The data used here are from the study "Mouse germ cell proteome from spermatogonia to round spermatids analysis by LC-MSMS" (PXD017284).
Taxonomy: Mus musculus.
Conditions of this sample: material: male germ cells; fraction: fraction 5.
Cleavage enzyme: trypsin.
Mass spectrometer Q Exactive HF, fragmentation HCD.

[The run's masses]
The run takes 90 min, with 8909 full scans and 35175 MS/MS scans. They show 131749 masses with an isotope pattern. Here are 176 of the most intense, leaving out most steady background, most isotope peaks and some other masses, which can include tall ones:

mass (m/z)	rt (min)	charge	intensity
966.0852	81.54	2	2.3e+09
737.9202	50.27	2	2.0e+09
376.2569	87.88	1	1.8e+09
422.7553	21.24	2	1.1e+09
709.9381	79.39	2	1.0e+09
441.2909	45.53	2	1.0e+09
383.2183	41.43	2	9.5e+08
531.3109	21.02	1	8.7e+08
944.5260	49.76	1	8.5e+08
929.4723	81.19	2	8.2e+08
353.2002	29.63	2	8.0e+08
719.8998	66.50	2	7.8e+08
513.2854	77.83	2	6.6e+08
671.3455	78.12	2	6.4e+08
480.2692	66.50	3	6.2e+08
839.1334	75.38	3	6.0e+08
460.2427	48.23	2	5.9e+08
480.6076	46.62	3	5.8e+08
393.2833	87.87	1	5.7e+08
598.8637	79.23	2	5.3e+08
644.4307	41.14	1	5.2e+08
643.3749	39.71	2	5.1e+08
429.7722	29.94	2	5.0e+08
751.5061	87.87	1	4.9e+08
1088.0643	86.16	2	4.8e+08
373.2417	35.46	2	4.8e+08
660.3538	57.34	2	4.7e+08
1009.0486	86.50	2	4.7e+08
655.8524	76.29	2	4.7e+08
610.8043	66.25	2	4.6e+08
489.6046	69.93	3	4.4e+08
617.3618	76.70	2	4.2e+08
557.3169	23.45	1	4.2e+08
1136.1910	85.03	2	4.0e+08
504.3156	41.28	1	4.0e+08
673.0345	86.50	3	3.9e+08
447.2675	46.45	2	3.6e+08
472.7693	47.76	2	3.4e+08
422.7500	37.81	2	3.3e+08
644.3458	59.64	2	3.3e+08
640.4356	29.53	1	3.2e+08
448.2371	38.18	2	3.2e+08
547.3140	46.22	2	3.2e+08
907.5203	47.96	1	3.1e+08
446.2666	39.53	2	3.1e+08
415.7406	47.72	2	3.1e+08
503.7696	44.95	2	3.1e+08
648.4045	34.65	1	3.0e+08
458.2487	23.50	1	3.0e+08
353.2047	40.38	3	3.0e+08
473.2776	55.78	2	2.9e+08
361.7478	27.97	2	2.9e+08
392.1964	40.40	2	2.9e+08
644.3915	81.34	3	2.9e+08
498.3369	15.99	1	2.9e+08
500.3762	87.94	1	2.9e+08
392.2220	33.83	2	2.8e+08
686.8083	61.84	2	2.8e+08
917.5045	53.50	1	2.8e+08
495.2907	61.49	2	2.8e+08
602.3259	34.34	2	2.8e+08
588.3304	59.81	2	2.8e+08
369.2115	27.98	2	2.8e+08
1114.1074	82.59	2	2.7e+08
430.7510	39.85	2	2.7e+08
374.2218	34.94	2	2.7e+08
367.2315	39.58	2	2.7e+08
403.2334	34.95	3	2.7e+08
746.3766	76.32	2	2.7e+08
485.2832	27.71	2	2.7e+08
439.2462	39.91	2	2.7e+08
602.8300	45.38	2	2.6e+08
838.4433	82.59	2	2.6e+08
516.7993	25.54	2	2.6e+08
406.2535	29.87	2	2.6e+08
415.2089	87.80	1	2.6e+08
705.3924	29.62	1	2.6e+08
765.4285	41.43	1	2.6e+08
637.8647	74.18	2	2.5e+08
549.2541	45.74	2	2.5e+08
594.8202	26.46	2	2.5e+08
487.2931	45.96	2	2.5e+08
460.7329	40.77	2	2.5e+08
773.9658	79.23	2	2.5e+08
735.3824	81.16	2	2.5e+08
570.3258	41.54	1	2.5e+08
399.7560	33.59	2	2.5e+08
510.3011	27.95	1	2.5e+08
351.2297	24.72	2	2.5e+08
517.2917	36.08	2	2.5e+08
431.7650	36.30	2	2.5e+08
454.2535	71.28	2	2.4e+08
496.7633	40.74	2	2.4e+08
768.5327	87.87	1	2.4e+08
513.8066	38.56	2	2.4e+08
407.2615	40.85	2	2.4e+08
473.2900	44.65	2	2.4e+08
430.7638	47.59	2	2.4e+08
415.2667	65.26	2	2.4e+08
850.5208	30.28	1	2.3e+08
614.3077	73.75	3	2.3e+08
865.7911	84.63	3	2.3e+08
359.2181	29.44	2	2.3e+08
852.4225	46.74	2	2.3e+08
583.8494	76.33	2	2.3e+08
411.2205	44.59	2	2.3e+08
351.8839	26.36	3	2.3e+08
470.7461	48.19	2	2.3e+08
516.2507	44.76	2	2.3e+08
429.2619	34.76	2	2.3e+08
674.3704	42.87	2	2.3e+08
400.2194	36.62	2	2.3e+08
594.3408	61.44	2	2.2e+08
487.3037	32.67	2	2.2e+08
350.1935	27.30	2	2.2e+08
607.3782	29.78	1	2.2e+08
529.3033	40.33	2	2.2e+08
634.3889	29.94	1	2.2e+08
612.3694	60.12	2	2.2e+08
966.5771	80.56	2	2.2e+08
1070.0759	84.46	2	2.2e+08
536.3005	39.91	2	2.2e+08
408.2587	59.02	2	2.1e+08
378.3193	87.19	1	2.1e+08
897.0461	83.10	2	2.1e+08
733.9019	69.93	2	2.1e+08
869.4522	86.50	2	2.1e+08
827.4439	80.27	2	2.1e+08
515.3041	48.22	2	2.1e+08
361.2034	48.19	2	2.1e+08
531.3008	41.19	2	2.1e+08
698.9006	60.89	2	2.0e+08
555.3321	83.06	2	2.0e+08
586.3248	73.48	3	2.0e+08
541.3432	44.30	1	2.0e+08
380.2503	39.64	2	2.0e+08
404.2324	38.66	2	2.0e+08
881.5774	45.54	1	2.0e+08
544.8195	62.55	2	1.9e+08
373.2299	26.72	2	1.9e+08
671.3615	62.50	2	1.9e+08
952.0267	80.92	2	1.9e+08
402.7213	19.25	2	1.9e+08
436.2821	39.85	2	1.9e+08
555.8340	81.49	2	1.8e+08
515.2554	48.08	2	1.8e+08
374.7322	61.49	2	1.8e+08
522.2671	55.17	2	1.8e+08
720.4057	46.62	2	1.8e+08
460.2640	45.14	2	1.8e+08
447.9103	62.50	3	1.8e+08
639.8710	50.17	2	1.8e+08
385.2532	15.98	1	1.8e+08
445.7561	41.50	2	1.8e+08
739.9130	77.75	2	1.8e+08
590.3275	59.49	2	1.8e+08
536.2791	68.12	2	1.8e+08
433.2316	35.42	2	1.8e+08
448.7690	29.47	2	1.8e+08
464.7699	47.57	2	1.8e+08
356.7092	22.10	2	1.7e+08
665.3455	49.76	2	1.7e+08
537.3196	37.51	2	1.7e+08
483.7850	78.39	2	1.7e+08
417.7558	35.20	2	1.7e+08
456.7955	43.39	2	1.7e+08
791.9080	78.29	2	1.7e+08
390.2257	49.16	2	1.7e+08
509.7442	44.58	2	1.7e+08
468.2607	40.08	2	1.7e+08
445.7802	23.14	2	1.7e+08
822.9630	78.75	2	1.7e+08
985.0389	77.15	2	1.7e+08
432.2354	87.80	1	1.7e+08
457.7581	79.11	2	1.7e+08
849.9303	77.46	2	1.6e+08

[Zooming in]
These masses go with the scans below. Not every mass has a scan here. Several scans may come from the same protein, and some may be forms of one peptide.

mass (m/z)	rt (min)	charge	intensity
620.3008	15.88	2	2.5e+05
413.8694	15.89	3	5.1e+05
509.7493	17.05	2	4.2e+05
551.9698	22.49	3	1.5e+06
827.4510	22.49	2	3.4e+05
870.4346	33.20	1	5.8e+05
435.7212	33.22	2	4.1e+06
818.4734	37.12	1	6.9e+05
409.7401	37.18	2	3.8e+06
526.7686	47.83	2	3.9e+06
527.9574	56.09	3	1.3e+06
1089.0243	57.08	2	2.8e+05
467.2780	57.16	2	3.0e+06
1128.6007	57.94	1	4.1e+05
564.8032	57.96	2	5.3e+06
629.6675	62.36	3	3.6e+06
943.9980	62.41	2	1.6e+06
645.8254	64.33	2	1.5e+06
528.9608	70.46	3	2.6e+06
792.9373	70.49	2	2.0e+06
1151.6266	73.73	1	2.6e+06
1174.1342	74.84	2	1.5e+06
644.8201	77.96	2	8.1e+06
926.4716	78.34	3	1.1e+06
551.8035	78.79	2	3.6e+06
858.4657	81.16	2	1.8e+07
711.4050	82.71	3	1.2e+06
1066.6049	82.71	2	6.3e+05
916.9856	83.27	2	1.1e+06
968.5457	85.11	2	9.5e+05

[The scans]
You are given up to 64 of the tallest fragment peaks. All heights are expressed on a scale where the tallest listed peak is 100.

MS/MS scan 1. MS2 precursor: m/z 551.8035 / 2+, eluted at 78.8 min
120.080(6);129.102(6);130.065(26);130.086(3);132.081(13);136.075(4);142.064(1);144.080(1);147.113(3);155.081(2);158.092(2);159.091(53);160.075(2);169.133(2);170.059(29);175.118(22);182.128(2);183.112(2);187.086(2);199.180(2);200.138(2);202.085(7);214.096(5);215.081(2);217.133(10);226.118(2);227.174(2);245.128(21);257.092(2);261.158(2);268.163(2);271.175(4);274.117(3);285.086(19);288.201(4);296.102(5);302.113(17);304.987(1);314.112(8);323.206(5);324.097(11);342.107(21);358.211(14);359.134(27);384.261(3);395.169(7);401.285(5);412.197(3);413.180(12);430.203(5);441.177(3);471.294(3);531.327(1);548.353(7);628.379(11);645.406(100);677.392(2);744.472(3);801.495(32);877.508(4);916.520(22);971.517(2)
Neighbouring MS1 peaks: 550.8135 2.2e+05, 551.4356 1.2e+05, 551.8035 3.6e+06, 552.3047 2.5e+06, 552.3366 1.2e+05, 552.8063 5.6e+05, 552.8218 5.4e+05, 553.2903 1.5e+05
Ion assignments: F immonium = 120.080; y1-NH3 = 158.092; W immonium = 159.091; y1 = 175.118; int. IL-CO = 199.180; int. PF-CO = 217.133; int. IL = 227.174; int. PF = 245.128; int. FI = 261.158; y2-NH3 = 271.175; a2 = 274.117; y2 = 288.201; b2 = 302.113; y5^2+ = 323.206; int. PFI = 358.211; b3 = 359.134; y3-NH3 = 384.261; y3 = 401.285; int. PFIL = 471.294; y4-NH3 = 531.327; y4 = 548.353; y5-NH3 = 628.379; y5 = 645.406; y6 = 744.472; y7 = 801.495; y8 = 916.520
Top candidate: WDGVPFILR, probability 0.99
Protein: Glucose-6-phosphate 1-dehydrogenase X (G6pdx, Q00612) (or a close relative)

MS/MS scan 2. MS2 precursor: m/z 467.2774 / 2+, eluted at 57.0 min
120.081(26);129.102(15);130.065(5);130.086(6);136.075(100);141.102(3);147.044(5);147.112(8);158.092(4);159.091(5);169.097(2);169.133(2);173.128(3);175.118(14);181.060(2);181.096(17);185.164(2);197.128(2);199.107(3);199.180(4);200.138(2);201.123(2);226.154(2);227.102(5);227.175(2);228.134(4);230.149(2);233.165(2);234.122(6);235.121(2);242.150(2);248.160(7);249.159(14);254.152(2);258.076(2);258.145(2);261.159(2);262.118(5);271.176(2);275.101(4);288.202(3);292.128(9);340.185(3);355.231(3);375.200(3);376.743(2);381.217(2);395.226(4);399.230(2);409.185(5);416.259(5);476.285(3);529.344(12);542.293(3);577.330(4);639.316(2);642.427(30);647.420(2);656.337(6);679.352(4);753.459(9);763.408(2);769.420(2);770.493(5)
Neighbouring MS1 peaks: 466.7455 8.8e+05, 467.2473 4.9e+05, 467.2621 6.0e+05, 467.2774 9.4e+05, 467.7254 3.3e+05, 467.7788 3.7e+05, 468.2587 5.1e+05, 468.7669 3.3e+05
Ion assignments: Y immonium = 136.075; y1-NH3 = 158.092; y1 = 175.118; int. LL-CO = 199.180; int. LL = 227.175; int. QL = 242.150; y2-NH3 = 271.176; b2-NH3 = 275.101; y2 = 288.202; b2 = 292.128; int. QLL = 355.231; y3-NH3 = 399.230; y3 = 416.259; y4 = 529.344; y5 = 642.427; y6-NH3 = 753.459; y6 = 770.493
Top candidate: YQLLQLR, probability 0.99
Protein: N-alpha-acetyltransferase 15, NatA auxiliary subunit (Naa15, Q80UM3) (or a close relative)

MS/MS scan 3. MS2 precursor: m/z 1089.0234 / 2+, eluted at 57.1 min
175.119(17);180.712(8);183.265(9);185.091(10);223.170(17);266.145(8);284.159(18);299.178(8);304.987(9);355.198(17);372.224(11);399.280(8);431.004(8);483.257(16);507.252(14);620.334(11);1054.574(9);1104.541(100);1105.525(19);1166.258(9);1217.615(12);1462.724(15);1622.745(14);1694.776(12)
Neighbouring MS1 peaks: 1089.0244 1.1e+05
Ion assignments: y1 = 175.119; b2 = 185.091; b3-H2O = 266.145; b3 = 284.159; b4 = 355.198; b5 = 483.257; y5 = 507.252; y6 = 620.334; y10 = 1104.541; y11 = 1217.615; y14 = 1462.724; y15 = 1622.745
Top candidate: SPVAQAC(cam)SSALPC(cam)QVLSASSR with an M+1 precursor, probability 0.99
Protein: WD repeat-containing protein 90 (Wdr90, Q6ZPG2)

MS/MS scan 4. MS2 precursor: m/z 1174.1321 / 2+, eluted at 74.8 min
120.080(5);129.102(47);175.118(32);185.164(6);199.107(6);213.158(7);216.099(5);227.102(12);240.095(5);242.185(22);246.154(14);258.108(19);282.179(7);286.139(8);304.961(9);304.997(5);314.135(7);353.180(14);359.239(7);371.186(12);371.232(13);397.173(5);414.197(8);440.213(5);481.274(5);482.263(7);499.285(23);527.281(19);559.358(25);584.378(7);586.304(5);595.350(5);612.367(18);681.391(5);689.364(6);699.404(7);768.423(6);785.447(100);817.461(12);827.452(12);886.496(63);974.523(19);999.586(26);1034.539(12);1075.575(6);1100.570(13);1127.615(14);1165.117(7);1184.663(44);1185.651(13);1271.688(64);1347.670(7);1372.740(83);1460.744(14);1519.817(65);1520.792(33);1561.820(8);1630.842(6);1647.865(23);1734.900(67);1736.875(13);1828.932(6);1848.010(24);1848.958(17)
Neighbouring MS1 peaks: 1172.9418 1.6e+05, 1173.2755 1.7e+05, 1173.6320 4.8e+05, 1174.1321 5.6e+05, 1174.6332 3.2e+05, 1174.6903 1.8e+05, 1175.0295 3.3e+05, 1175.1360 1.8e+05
Ion assignments: F immonium = 120.080; y1 = 175.118; int. TP = 199.107; int. SQ = 216.099; int. PE = 227.102; int. EQ-H2O = 240.095; b2 = 242.185; y2 = 246.154; int. EQ = 258.108; int. PES = 314.135; y3 = 359.239; b3 = 371.232; b4-H2O = 481.274; b4-NH3 = 482.263; b4 = 499.285; y5 = 559.358; a5 = 584.378; b5-NH3 = 595.350; b5 = 612.367; b6-H2O = 681.391; b6 = 699.404; y7-NH3 = 768.423; y7 = 785.447; b7 = 827.452; y8 = 886.496; b8 = 974.523; y9 = 999.586; b9 = 1075.575; precursor-NH3^2+ = 1165.117; y11 = 1184.663; y12 = 1271.688; b12 = 1347.670; y13 = 1372.740; y14 = 1519.817; b14 = 1561.820; y15-NH3 = 1630.842; y15 = 1647.865; y16 = 1734.900; y17 = 1848.010
Top candidate: LKEQLSQFTSGQITPESLLAR with an M+1 precursor, probability 0.98
Protein: Kinesin-like protein KIF15 (Kif15, Q6P9L6)

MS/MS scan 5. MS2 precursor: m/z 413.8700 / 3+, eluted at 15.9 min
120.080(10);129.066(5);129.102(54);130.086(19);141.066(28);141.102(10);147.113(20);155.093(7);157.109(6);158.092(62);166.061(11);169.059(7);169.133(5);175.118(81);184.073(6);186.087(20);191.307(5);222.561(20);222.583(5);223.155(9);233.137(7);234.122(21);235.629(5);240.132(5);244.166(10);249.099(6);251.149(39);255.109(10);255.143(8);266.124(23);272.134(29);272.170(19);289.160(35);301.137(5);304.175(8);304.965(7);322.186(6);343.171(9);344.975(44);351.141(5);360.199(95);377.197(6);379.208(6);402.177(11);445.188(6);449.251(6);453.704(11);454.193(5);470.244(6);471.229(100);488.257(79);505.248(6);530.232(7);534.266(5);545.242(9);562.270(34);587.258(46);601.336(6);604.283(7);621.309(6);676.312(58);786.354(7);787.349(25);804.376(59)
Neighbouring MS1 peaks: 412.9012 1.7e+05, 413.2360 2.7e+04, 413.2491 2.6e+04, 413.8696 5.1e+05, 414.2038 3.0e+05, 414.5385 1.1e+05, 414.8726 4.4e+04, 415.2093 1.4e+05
Ion assignments: y1-H2O = 157.109; a2 = 158.092; b2-NH3 = 169.059; y1 = 175.118; b2 = 186.087; int. LH-CO = 223.155; int. LH = 251.149; int. HQ = 266.124; y2-NH3 = 272.134; y2 = 289.160; int. ALH = 322.186; y3-NH3 = 343.171; y3 = 360.199; int. LHQ = 379.208; int. QGMQ = 445.188; y4-H2O = 470.244; y4 = 488.257; b6-NH3 = 604.283; b6 = 621.309; y6 = 676.312; y7-NH3 = 787.349; y7 = 804.376
Top candidate: NALHQGMQANR, probability 0.99
Protein: Glucose-6-phosphate 1-dehydrogenase X (G6pdx, Q00612)

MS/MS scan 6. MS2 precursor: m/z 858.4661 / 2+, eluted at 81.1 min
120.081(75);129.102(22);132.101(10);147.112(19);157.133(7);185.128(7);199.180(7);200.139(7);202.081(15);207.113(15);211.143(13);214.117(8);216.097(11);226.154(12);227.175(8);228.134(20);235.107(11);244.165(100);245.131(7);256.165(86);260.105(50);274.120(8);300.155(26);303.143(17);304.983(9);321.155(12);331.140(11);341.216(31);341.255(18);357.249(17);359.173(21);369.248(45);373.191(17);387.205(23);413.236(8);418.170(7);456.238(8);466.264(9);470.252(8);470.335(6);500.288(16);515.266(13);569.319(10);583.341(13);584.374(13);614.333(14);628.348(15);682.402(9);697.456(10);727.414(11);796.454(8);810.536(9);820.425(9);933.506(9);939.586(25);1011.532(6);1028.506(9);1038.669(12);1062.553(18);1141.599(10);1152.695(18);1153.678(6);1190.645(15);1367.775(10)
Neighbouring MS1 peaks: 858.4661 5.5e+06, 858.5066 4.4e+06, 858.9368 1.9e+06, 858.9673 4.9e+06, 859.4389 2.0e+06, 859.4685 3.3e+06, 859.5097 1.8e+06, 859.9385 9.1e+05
Ion assignments: F immonium = 120.081; y1-H2O = 129.102; y1 = 147.112; b3 = 202.081; y2-H2O = 226.154; y2 = 244.165; b4-H2O = 331.140; int. LLN = 341.216; y3 = 357.249; b5-H2O = 418.170; y4 = 470.335; y5 = 584.374; y6 = 697.456; y7 = 810.536; y8 = 939.586; y10 = 1152.695; y12 = 1367.775
Top candidate: GGSFSQNVELLNLLPK, probability 0.99
Protein: Caspase-2 (Casp2, P29594)

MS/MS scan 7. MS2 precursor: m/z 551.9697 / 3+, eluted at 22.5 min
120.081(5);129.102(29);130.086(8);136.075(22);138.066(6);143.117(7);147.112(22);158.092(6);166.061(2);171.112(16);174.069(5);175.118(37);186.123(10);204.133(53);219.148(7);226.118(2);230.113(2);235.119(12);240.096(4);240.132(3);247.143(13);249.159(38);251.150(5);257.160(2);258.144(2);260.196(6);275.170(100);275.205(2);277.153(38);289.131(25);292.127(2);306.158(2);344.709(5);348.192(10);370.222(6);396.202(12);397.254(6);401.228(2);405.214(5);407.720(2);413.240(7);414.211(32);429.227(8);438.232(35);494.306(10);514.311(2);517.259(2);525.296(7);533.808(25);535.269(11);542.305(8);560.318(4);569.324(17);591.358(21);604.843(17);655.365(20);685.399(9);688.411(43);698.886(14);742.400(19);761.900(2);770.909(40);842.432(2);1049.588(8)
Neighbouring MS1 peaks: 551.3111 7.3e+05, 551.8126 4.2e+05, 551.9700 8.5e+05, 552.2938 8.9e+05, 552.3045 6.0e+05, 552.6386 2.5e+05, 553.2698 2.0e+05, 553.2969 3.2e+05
Ion assignments: a2 = 143.117; y1-NH3 = 158.092; b2 = 171.112; y1 = 175.118; b3-H2O = 240.132; b3 = 258.144; b6 = 517.259; y9-NH3^2+ = 525.296; y9^2+ = 533.808; y10-H2O^2+ = 560.318; y10^2+ = 569.324; y11^2+ = 604.843; y12^2+ = 655.365; y6 = 685.399; y13^2+ = 698.886; y14^2+ = 742.400; y15-H2O^2+ = 761.900; y15^2+ = 770.909; y9-NH3 = 1049.588
Top candidate: LGSSTAAPQRPIATQR, probability 0.99
Protein: Microtubule-associated protein RP/EB family member 1 (Mapre1, Q61166)

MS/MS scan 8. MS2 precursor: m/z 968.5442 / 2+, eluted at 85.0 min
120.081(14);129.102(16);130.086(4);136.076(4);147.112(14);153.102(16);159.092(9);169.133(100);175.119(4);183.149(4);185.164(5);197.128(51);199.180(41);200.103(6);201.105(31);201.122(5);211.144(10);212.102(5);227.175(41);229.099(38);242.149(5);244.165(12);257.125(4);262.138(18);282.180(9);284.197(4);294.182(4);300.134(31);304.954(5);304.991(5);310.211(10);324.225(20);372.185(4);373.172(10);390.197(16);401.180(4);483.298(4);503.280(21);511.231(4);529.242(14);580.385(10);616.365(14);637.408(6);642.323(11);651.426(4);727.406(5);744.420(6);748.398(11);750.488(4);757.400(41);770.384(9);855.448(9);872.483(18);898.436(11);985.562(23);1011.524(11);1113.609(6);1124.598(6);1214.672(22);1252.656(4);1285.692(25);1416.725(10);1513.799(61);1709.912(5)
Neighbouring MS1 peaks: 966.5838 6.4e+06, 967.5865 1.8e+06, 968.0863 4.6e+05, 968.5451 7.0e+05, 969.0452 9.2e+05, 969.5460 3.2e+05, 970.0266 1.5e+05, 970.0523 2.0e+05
Ion assignments: y1-H2O = 129.102; y1-NH3 = 130.086; y1 = 147.112; int. PV-CO = 169.133; int. IP-CO = 183.149; int. PV = 197.128; a2 = 199.180; int. PM-CO = 201.105; int. IP = 211.144; b2 = 227.175; int. PM = 229.099; int. QI = 242.149; int. QQ = 257.125; y2 = 262.138; int. PVP = 294.182; int. PMA = 300.134; int. IPV = 310.211; b3 = 324.225; y3-H2O = 372.185; y3-NH3 = 373.172; y3 = 390.197; y4 = 503.280; int. PMATQ = 529.242; y5 = 616.365; int. PMATQI = 642.323; y6-NH3 = 727.406; y6 = 744.420; y13-H2O^2+ = 748.398; y13^2+ = 757.400; y7-NH3 = 855.448; y7 = 872.483; y8 = 985.562; y9 = 1113.609; y10 = 1214.672; y11 = 1285.692; y12 = 1416.725; y13 = 1513.799; y15 = 1709.912
Top candidate: LIPVPMATQIQQLLQDK, probability 0.99
Protein: Vam6/Vps39-like protein (Vps39, Q8R5L3)

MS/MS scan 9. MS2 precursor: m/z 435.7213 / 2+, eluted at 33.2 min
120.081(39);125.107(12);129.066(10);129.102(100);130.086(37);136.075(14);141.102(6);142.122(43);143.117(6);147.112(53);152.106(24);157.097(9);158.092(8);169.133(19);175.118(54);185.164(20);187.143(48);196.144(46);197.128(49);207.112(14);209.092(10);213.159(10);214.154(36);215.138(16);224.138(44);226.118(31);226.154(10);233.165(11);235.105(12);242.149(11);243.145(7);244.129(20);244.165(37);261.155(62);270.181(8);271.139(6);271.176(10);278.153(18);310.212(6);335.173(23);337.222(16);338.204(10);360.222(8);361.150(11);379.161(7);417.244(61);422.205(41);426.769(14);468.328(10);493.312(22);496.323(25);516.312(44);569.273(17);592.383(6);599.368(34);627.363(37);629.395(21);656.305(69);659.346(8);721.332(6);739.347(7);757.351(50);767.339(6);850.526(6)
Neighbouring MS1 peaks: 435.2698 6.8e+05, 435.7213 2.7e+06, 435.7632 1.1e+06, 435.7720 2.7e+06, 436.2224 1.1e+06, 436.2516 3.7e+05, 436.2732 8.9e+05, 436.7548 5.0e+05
Ion assignments: F immonium = 120.081; y1-H2O = 129.102; y1-NH3 = 130.086; y1 = 147.112; a2 = 187.143; b2-H2O = 197.128; b2 = 215.138; y2 = 278.153; y3 = 335.173; int. SFSG = 379.161; y4 = 422.205; y5 = 569.273; y6 = 656.305; y7-H2O = 739.347; y7 = 757.351
Top candidate: LTSFSGMK, probability 0.99
Protein: Selenide, water dikinase 2 (Sephs2, P97364)

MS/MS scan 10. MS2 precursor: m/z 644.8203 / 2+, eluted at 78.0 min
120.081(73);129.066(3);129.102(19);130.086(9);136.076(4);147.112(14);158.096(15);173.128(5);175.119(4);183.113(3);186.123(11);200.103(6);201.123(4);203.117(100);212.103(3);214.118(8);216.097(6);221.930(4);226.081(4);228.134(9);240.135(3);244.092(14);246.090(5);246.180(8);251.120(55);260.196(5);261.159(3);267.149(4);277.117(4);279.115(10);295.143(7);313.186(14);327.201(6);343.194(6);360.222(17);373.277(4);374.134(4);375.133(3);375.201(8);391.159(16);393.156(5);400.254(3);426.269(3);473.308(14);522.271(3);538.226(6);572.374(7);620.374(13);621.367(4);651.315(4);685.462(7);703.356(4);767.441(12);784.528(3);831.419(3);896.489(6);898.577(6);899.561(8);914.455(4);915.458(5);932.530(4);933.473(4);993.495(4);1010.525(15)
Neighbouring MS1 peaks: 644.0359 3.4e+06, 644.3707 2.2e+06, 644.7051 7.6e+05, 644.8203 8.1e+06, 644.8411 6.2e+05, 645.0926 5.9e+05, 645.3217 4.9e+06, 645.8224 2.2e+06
Ion assignments: F immonium = 120.081; y1-H2O = 129.102; y1-NH3 = 130.086; y1 = 147.112; int. NV-CO = 186.123; int. NV = 214.118; int. NE-CO = 216.097; int. NE-H2O = 226.081; int. LN = 228.134; int. NE = 244.092; int. MN = 246.090; y2 = 246.180; a2 = 251.120; int. FL = 261.159; int. FF-CO = 267.149; int. EF = 277.117; b2 = 279.115; int. FF = 295.143; int. LNV = 327.201; y3-NH3 = 343.194; y3 = 360.222; int. MNE = 375.133; int. FLN = 375.201; int. NEF = 391.159; b3 = 393.156; y4 = 473.308; int. FFLN = 522.271; int. NEFF = 538.226; y5 = 620.374; y6 = 767.441; y7 = 896.489; y8-NH3 = 993.495; y8 = 1010.525
Top candidate: FMNEFFLNVK, probability 0.99
Protein: Cysteine--tRNA ligase, cytoplasmic (Cars1, Q9ER72)

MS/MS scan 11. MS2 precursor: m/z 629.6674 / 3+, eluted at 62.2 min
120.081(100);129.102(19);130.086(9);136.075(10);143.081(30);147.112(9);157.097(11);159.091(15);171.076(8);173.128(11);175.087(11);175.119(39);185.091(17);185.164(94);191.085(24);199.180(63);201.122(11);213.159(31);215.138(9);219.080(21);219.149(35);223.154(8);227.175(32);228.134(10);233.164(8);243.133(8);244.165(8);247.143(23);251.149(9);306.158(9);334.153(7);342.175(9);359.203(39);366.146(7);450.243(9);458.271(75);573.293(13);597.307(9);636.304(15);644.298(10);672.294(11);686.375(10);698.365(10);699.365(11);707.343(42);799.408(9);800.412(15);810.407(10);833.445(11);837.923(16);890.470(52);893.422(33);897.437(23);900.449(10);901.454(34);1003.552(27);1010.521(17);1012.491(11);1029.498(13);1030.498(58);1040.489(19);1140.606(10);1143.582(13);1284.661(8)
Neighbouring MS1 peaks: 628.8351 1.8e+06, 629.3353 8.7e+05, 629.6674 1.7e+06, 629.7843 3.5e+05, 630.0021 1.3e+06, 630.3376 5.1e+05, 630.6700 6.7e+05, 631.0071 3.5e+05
Ion assignments: F immonium = 120.081; y1 = 175.119; a2 = 185.164; b2 = 213.159; y3-NH3 = 342.175; y3 = 359.203; y4 = 458.271; y5 = 573.293; y6 = 686.375; y7 = 833.445; y16^2+ = 837.923; y8 = 890.470; y9 = 1003.552; y10 = 1140.606; y12 = 1284.661
Top candidate: VLSTTTSGHLGFLDVPSR, probability 0.99
Protein: WD repeat-containing protein 90 (Wdr90, Q6ZPG2)
Probable co-eluting peptide: ILETTTFFQR [z=2] - b2 = 227.175; y3 = 450.243; y6 = 799.408; y7 = 900.449; y8 = 1029.498

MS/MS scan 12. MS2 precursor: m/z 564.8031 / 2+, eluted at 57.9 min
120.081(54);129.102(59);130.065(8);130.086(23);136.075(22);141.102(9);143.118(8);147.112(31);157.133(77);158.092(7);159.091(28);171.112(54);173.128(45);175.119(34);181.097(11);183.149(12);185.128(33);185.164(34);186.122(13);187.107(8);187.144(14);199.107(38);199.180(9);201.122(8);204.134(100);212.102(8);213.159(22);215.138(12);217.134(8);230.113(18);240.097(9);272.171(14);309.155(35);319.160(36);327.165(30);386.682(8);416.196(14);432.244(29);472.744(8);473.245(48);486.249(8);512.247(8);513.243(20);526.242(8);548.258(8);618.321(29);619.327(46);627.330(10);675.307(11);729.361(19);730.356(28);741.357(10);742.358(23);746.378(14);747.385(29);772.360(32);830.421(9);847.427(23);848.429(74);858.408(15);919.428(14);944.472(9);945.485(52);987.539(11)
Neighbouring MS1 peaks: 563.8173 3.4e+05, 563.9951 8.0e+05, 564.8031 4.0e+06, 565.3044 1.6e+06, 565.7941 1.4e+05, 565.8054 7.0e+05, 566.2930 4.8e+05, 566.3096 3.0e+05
Ion assignments: y1-H2O = 129.102; y1-NH3 = 130.086; y1 = 147.112; a2 = 157.133; W immonium = 159.091; b2 = 185.128; y2-H2O = 186.122; y2-NH3 = 187.107; y2 = 204.134; int. PTQ-H2O = 309.155; y3 = 319.160; int. PTQ = 327.165; y4 = 432.244; y8^2+ = 472.744; int. PTQW = 513.243; y5 = 618.321; y6-NH3 = 729.361; int. PTQWLD = 741.357; y6 = 746.378; y7 = 847.427; y8 = 944.472
Top candidate: LAPTQWLDGK, probability 0.99
Protein: Peptidyl-prolyl cis-trans isomerase-like 1 (Ppil1, Q9D0W5)

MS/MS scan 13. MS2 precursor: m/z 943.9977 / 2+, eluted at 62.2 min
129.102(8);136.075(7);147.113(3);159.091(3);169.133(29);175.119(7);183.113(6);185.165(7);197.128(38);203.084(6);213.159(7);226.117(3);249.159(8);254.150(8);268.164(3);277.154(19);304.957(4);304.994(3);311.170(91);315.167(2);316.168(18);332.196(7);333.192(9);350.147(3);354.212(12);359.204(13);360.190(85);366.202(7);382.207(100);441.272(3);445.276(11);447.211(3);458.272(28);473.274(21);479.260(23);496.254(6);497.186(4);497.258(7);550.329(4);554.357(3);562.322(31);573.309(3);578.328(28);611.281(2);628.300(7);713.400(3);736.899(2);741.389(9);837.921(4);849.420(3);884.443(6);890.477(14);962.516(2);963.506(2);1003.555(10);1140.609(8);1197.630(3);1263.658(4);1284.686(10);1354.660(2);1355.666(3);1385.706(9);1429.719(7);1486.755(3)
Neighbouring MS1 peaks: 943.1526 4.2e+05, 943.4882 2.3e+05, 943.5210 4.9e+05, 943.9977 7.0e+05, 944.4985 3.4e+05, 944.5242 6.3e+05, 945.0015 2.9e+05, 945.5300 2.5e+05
Same neutral mass as scan 11, in a different charge state and at about the same time. Shared peaks include that scan's y1, y3, y4, y8, y9, y10, y12 and y16^2+.
Ion assignments: y1 = 175.119; a2 = 185.165; b2 = 213.159; y3 = 359.204; y4 = 458.272; y5 = 573.309; y16^2+ = 837.921; b9 = 884.443; y8 = 890.477; y9 = 1003.555; y10 = 1140.609; y11 = 1197.630; y12 = 1284.686; y13 = 1385.706; b14 = 1429.719; y14 = 1486.755
Top candidate: VLSTTTSGHLGFLDVPSR, probability 0.99
Protein: WD repeat-containing protein 90 (Wdr90, Q6ZPG2)

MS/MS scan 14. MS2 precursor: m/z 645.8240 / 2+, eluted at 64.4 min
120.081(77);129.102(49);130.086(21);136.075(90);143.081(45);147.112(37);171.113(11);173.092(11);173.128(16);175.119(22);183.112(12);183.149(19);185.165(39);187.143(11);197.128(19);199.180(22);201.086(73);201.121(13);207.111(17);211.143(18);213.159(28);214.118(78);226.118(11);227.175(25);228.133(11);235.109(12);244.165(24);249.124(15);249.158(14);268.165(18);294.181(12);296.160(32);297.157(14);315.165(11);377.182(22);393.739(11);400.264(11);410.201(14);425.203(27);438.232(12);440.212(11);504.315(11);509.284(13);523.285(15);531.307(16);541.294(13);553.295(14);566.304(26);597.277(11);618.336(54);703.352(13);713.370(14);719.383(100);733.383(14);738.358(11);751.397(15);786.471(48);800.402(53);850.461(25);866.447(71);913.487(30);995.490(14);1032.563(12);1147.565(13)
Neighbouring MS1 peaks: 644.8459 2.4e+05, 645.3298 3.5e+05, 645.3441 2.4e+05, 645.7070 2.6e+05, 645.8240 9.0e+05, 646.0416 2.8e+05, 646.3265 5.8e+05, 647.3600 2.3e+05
Ion assignments: F immonium = 120.081; y1-H2O = 129.102; y1-NH3 = 130.086; y1 = 147.112; a2 = 197.128; b2-H2O = 207.111; y2 = 244.165; a3 = 268.165; b3 = 296.160; y3 = 400.264; b4 = 425.203; y4 = 531.307; y5 = 618.336; y6 = 719.383; y7 = 866.447; y8 = 995.490
Top candidate: (pyro)-QLAEFTSMRPK, probability 0.99
Protein: Transcription factor YY2 (Yy2, Q3TTC2)
Probable co-eluting peptide: IPPSSAPTVLSVPAGTTIVK [z=3] - b2 = 211.143; b6 = 553.295; b8 = 751.397; y8 = 786.471; b9 = 850.461

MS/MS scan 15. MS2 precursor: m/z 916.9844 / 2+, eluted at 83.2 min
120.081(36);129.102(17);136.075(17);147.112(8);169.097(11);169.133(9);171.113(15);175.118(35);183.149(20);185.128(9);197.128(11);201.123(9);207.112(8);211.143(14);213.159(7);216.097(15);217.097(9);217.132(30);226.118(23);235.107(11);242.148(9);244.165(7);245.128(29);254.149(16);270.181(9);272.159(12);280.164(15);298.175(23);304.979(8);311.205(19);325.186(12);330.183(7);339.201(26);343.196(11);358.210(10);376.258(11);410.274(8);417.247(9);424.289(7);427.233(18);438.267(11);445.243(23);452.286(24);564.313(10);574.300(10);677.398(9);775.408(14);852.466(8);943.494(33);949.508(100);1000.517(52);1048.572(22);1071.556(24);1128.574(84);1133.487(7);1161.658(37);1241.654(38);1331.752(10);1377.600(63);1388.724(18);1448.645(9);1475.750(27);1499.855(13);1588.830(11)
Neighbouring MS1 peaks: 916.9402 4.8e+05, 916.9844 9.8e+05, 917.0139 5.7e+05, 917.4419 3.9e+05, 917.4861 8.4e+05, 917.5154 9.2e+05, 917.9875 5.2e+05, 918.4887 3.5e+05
Ion assignments: F immonium = 120.081; y1 = 175.118; a2 = 217.132; int. AGP = 226.118; int. LGA = 242.148; b2 = 245.128; int. PLS-H2O = 280.164; int. PLS = 298.175; b3 = 358.210; a4 = 417.247; b4-H2O = 427.233; b4 = 445.243; b5-H2O = 574.300; y7 = 775.408; y9 = 943.494; y10 = 1000.517; y11 = 1071.556; y12 = 1128.574; y13 = 1241.654; y14 = 1388.724; y15 = 1475.750; y16 = 1588.830
Top candidate: FPLSFLGAGPAPVFAADR, probability 0.99
Protein: Transmembrane protein 87A (Tmem87a, Q8BXN9)

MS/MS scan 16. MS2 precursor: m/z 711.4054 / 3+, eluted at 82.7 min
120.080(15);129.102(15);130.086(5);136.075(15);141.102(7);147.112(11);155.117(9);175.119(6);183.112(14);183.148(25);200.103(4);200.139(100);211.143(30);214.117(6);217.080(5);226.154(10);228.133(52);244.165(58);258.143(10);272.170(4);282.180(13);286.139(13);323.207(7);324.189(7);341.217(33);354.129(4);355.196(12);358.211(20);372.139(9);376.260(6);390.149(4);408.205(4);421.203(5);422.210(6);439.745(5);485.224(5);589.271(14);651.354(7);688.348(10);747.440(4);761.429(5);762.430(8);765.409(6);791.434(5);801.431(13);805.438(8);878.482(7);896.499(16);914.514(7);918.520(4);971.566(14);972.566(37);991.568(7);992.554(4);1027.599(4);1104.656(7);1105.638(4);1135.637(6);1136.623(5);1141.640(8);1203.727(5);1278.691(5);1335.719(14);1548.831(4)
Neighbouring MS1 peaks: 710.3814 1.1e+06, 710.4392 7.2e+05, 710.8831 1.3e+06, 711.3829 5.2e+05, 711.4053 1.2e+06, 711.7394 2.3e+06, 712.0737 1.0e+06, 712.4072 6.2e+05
Ion assignments: F immonium = 120.080; y1-H2O = 129.102; y1-NH3 = 130.086; y1 = 147.112; int. LP-CO = 183.148; a2 = 200.139; int. LP = 211.143; int. SE = 217.080; y2-H2O = 226.154; b2 = 228.133; y2 = 244.165; y5-H2O^2+ = 286.139; b3-H2O = 323.207; b3-NH3 = 324.189; b3 = 341.217; y3-H2O = 355.196; int. PLF = 358.211; int. GHNL = 422.210; y4-NH3 = 485.224; int. PLFVGH = 651.354; y6 = 688.348; y14^2+ = 791.434; y7 = 801.431; y16^2+ = 896.499; y8 = 914.514; b9 = 991.568; y9 = 1027.599; y10 = 1141.640; y11 = 1278.691; y12 = 1335.719
Top candidate: NLLPLFVGHNLLLVSEEPK, probability 0.99
Protein: Large ribosomal subunit protein uL10m (Mrpl10, Q3TBW2)

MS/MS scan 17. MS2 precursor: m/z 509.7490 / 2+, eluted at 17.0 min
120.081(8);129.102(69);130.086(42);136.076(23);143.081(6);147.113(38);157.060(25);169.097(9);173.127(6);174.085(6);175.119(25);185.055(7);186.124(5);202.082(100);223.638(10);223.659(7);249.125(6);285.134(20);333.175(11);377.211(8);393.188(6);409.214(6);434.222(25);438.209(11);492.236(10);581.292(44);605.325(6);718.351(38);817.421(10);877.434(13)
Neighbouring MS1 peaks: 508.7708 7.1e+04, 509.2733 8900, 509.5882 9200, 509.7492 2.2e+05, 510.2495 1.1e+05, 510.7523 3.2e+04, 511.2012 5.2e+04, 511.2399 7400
Ion assignments: F immonium = 120.081; y1-H2O = 129.102; y1-NH3 = 130.086; y1 = 147.113; a2 = 174.085; b2-NH3 = 185.055; b2 = 202.082; int. FT = 249.125; int. HF = 285.134; y3 = 333.175; y7^2+ = 409.214; y4 = 434.222; b4 = 438.209; y5 = 581.292; y6 = 718.351; y7 = 817.421
Top candidate: SNVHFTGEK, probability 0.99
Protein: Caspase-2 (Casp2, P29594)

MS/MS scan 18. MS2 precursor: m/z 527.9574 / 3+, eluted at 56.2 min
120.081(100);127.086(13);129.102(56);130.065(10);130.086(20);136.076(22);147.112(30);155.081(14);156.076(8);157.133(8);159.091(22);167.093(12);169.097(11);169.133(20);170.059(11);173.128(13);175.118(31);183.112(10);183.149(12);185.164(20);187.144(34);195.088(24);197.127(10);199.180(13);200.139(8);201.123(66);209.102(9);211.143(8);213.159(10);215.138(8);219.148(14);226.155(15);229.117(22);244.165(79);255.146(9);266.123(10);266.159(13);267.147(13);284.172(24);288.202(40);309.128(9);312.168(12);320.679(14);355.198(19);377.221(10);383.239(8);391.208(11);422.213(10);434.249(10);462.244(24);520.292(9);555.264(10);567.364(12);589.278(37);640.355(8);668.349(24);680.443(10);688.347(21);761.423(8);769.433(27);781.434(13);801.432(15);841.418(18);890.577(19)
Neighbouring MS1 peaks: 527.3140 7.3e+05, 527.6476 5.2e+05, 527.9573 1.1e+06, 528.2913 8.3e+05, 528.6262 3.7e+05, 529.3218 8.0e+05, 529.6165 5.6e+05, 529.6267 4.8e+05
Compared with scan 16, this peptide measures about 550.34 Da lighter. The peaks in common include scan 16's y1, y2, y6 and y7.
Ion assignments: F immonium = 120.081; y1-H2O = 129.102; y1-NH3 = 130.086; y1 = 147.112; a2 = 219.148; y2-H2O = 226.155; y2 = 244.165; int. GHN = 309.128; y3-H2O = 355.198; int. GHNL = 422.213; b5 = 555.264; y5 = 589.278; a6 = 640.355; b6 = 668.349; y6 = 688.347; b7 = 781.434; y7 = 801.432
Top candidate: FVGHNLLLVSEEPK, probability 0.99
Protein: Large ribosomal subunit protein uL10m (Mrpl10, Q3TBW2)

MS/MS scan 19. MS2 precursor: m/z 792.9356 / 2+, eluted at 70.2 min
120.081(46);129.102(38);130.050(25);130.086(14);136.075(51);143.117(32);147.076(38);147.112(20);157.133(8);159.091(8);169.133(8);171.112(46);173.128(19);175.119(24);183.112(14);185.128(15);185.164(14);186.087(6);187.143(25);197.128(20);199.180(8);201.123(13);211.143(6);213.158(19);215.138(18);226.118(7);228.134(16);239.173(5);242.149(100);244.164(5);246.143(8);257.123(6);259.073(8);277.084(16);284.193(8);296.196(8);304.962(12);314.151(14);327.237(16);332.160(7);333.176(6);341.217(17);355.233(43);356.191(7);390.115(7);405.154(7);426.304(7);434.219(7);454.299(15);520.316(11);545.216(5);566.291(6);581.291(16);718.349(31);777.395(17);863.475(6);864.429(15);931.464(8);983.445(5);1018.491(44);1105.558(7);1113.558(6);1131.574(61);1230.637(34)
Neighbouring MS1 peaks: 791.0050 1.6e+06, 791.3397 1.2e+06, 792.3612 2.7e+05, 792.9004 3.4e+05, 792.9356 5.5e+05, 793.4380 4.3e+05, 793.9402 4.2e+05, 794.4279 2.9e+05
Compared with scan 17, this peptide measures about 566.37 Da heavier. Recurring here: that scan's y1, y3, y4, y5 and y6.
Ion assignments: F immonium = 120.081; y1-H2O = 129.102; y1-NH3 = 130.086; a2 = 143.117; y1 = 147.112; int. LA-CO = 157.133; b2 = 171.112; int. LS-CO = 173.128; int. LS-H2O = 183.112; int. LA = 185.128; int. LV-CO = 185.164; int. LS = 201.123; int. LV = 213.158; b3 = 242.149; int. ALV = 284.193; a4 = 327.237; y3 = 333.176; b4 = 355.233; a5 = 426.304; y4 = 434.219; b5 = 454.299; y10^2+ = 566.291; y5 = 581.291; y6 = 718.349; y8 = 931.464; y9 = 1018.491; y10-H2O = 1113.558; y10 = 1131.574; y11 = 1230.637
Top candidate: GLALVLSNVHFTGEK, probability 0.99
Protein: Caspase-2 (Casp2, P29594)

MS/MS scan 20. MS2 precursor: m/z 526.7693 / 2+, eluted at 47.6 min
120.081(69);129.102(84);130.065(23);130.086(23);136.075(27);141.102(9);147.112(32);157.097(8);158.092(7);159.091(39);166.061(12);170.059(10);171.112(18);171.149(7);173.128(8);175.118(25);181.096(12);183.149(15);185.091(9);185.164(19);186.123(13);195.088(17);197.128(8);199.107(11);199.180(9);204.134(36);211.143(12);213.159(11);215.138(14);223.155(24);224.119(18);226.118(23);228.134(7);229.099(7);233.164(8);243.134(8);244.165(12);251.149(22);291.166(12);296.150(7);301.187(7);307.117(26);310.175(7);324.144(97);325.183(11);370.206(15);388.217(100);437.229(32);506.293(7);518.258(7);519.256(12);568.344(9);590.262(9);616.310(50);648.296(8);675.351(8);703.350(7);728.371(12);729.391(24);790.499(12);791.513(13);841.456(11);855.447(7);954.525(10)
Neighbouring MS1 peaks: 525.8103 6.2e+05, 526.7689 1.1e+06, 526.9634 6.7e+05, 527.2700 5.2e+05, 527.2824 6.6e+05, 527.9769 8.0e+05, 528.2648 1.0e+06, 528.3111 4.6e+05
Ion assignments: y1-H2O = 129.102; y1-NH3 = 130.086; y1 = 147.112; W immonium = 159.091; y2-H2O = 186.123; y2 = 204.134; y3 = 291.166; a2 = 296.150; b2 = 324.144; y4-H2O = 370.206; y4 = 388.217; b3 = 437.229; precursor-NH3^2+ = 518.258; y5 = 519.256; y6 = 616.310; y7 = 729.391
Top candidate: WHIPMPSGK, probability 0.99
Protein: Transmembrane protein 87A (Tmem87a, Q8BXN9)
Probable co-eluting peptide: VLLC(cam)GPIGPK [z=2] - b2 = 213.159; y2 = 244.165; y3 = 301.187; y6 = 568.344; y7 = 728.371; y8 = 841.456

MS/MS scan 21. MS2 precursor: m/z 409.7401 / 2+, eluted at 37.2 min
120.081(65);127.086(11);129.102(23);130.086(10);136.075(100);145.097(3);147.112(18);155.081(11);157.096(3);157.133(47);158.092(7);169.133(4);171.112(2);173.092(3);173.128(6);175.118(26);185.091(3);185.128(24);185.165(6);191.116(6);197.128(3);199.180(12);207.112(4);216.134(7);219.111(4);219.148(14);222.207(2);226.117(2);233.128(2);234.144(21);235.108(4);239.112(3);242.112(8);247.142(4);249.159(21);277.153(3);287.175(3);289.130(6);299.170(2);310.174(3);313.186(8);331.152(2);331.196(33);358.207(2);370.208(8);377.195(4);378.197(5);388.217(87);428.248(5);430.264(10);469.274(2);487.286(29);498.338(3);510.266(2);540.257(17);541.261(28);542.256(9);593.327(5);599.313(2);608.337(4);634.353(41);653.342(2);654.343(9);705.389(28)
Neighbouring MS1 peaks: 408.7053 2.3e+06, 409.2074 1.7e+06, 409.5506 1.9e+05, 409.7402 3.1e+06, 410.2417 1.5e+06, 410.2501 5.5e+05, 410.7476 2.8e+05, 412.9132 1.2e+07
Ion assignments: F immonium = 120.081; int. GP-CO = 127.086; y1-H2O = 129.102; y1-NH3 = 130.086; y1 = 147.112; int. GP = 155.081; int. VG = 157.096; a2 = 157.133; int. PS = 185.091; b2 = 185.128; int. AF-CO = 191.116; y2-H2O = 216.134; int. AF = 219.111; int. FV-CO = 219.148; y2 = 234.144; int. GPS = 242.112; int. FV = 247.142; y3-H2O = 313.186; y3 = 331.196; y4-H2O = 370.208; y4 = 388.217; y5-H2O = 469.274; y5 = 487.286; y6 = 634.353; y7 = 705.389
Top candidate: LAFVGPSK, probability 0.99
Protein: WD repeat-containing protein 90 (Wdr90, Q6ZPG2)

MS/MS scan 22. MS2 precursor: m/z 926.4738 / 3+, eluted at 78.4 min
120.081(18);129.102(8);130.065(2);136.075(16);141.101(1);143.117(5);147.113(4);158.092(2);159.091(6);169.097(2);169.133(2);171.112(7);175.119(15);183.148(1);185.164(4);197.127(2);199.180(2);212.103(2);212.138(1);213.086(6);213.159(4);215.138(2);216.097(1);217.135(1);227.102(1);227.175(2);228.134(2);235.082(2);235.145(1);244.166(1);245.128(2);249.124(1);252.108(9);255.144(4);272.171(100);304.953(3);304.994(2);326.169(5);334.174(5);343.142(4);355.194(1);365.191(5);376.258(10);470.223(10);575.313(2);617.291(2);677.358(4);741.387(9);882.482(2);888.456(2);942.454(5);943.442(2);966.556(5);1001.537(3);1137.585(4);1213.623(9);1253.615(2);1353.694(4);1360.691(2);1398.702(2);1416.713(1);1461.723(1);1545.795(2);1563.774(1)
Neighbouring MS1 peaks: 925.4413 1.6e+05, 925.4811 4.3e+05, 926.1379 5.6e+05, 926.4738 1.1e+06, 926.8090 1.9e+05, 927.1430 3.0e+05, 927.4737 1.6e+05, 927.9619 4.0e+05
Ion assignments: F immonium = 120.081; Y immonium = 136.075; a2 = 143.117; y1-NH3 = 158.092; b2 = 171.112; y1 = 175.119; int. PD = 213.086; int. PE = 227.102; int. VQ = 228.134; int. FP = 245.128; int. TF = 249.124; y2-NH3 = 255.144; y2 = 272.171; int. PDL = 326.169; b3 = 334.174; int. PEK = 355.194; int. PEKD = 470.223; y6 = 741.387; b8 = 882.482; y7 = 888.456; y8 = 1001.537; y10 = 1213.623; y11 = 1360.691; b13-H2O = 1398.702; b13 = 1416.713; y12 = 1461.723; b14-H2O = 1545.795; b14 = 1563.774
Top candidate: VAYVQLAHGQTFTFPDLFPEKDPR with an M+1 precursor, probability 0.90
Protein: Large ribosomal subunit protein uL23m (Mrpl23, O35972)

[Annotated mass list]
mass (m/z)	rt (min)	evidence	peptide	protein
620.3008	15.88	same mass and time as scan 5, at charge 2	NALHQGMQANR	G6pdx
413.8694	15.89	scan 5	NALHQGMQANR	G6pdx
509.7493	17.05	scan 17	SNVHFTGEK	Casp2
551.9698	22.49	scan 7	LGSSTAAPQRPIATQR	Mapre1
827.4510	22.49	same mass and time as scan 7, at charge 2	LGSSTAAPQRPIATQR	Mapre1
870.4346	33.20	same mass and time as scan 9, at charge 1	LTSFSGMK	Sephs2
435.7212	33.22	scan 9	LTSFSGMK	Sephs2
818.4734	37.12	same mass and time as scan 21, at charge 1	LAFVGPSK	Wdr90
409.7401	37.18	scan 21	LAFVGPSK	Wdr90
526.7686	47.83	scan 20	WHIPMPSGK	Tmem87a
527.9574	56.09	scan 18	FVGHNLLLVSEEPK	Mrpl10
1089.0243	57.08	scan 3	SPVAQAC(cam)SSALPC(cam)QVLSASSR with an M+1 precursor	Wdr90
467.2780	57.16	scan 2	YQLLQLR	Naa15 (or a close relative)
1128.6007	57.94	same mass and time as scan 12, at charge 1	LAPTQWLDGK	Ppil1
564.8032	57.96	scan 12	LAPTQWLDGK	Ppil1
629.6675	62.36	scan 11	VLSTTTSGHLGFLDVPSR	Wdr90
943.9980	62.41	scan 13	VLSTTTSGHLGFLDVPSR	Wdr90
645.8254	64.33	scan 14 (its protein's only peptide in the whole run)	(pyro)-QLAEFTSMRPK	Yy2 (rests on one peptide)
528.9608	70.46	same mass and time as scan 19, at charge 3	GLALVLSNVHFTGEK	Casp2
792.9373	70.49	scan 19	GLALVLSNVHFTGEK	Casp2
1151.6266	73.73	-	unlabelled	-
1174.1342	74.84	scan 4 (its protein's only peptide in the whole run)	LKEQLSQFTSGQITPESLLAR with an M+1 precursor	Kif15 (rests on one peptide)
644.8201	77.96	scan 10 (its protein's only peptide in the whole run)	FMNEFFLNVK	Cars1 (rests on one peptide)
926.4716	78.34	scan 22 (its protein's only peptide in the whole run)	VAYVQLAHGQTFTFPDLFPEKDPR with an M+1 precursor	Mrpl23 (rests on one peptide)
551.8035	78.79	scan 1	WDGVPFILR	G6pdx (or a close relative)
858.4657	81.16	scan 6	GGSFSQNVELLNLLPK	Casp2
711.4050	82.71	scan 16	NLLPLFVGHNLLLVSEEPK	Mrpl10
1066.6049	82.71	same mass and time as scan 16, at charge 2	NLLPLFVGHNLLLVSEEPK	Mrpl10
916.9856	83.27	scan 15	FPLSFLGAGPAPVFAADR	Tmem87a
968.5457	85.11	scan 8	LIPVPMATQIQQLLQDK	Vps39

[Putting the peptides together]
- Scans 1 and 5: 2 peptides of Glucose-6-phosphate 1-dehydrogenase X (G6pdx, Q00612). These scans cover residues 126-136 and 349-357 of its 515 residues. 1 of the peptides could also come from a close relative.
- Scans 3, 11, 13 and 21: 3 peptides of WD repeat-containing protein 90 (Wdr90, Q6ZPG2). These scans cover residues 330-350, 735-752 and 910-917 of its 1874 residues.
- Scans 6, 17 and 19: 3 peptides of Caspase-2 (Casp2, P29594). These scans cover residues 78-93 and 200-214 of its 452 residues.
- Scans 15 and 20: 2 peptides of Transmembrane protein 87A (Tmem87a, Q8BXN9). These scans cover residues 22-39 and 42-50 of its 555 residues.
- Scans 16 and 18: 2 peptides of Large ribosomal subunit protein uL10m (Mrpl10, Q3TBW2). These scans cover residues 142-160 of its 262 residues.